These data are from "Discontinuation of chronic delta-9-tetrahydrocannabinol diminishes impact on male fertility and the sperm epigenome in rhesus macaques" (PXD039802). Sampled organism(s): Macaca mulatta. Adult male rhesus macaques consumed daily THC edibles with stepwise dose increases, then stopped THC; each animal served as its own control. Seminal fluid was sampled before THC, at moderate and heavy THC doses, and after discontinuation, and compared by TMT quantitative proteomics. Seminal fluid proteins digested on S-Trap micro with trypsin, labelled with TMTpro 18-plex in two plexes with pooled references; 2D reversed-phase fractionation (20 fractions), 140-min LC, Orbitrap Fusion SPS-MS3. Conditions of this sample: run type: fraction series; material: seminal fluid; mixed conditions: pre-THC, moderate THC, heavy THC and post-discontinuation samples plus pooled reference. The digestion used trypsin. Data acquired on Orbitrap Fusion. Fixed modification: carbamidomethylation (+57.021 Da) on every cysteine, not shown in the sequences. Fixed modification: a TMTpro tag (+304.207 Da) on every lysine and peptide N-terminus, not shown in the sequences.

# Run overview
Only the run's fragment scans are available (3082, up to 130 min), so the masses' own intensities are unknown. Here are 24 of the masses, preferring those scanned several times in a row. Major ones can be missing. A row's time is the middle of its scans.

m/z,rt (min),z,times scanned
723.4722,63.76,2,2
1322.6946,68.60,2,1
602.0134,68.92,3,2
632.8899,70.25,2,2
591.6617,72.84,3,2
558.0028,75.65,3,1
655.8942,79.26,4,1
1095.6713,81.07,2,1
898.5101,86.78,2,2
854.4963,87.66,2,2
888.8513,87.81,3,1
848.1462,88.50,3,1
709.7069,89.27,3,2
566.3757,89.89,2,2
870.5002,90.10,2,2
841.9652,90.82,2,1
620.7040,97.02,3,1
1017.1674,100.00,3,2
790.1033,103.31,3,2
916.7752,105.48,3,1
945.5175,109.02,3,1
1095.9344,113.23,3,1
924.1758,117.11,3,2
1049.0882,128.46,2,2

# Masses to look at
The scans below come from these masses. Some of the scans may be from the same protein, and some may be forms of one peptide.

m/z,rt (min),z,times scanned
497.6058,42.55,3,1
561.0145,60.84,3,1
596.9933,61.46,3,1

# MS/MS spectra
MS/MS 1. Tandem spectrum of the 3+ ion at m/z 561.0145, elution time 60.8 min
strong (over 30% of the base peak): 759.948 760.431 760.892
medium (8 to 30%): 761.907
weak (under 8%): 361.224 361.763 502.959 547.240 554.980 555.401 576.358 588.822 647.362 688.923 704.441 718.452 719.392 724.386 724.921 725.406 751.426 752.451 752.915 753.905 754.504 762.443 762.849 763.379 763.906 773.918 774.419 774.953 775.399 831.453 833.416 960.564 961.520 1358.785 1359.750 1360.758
Matched peaks: 361.224 -> y3²⁺, 576.358 -> b3, 704.441 -> y3-NH3, 718.452 -> b5, 960.564 -> b7
Best candidate: SLAAALENKR
Confidence: 90%
Source protein: Glutathione hydrolase (LOC700936, A0A5F7ZVA7)

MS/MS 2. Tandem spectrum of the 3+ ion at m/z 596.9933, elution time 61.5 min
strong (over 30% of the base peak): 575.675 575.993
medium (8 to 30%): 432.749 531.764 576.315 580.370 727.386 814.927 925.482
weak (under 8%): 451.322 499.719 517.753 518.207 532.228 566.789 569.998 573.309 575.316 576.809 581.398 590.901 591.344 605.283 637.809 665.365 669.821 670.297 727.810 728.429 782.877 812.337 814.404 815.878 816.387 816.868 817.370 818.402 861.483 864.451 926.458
Matched peaks: 432.749 -> y4²⁺, 451.322 -> y1, 531.764 -> b7²⁺, 576.315 -> b3-H2O, 580.370 -> y2, 665.365 -> b4, 669.821 -> b9²⁺, 861.483 -> b6-CH4SO, 925.482 -> b6
Best candidate: AMSAM[Oxidation]IHFEK
Confidence: 95%
Source protein: Protein-glutamine gamma-glutamyltransferase 4 (TGM4, A0A5F8AHV0)

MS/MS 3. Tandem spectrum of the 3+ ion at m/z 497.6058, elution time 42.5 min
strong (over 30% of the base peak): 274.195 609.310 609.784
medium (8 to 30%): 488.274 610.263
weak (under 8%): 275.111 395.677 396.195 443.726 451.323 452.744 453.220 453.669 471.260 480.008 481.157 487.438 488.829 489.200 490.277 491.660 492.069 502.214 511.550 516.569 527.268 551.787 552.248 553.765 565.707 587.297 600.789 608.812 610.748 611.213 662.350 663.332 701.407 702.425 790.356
Matched peaks: 274.195 -> y2, 443.726 -> b5-H2O²⁺, 452.744 -> b5²⁺, 471.260 -> y4-NH3, 488.274 -> y4, 551.787 -> b7²⁺, 600.789 -> b8-NH3²⁺, 609.310 -> b8²⁺, 662.350 -> b3, 701.407 -> y6
Best candidate: GHYQNVVDVR
Confidence: 98%
Source protein: Semenogelin II (A0A5F8AN13)

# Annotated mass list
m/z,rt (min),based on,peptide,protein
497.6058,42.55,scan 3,GHYQNVVDVR,Semenogelin II (A0A5F8AN13)
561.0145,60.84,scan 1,SLAAALENKR,Glutathione hydrolase (A0A5F7ZVA7)
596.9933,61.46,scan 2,AMSAM[Oxidation]IHFEK,TGM4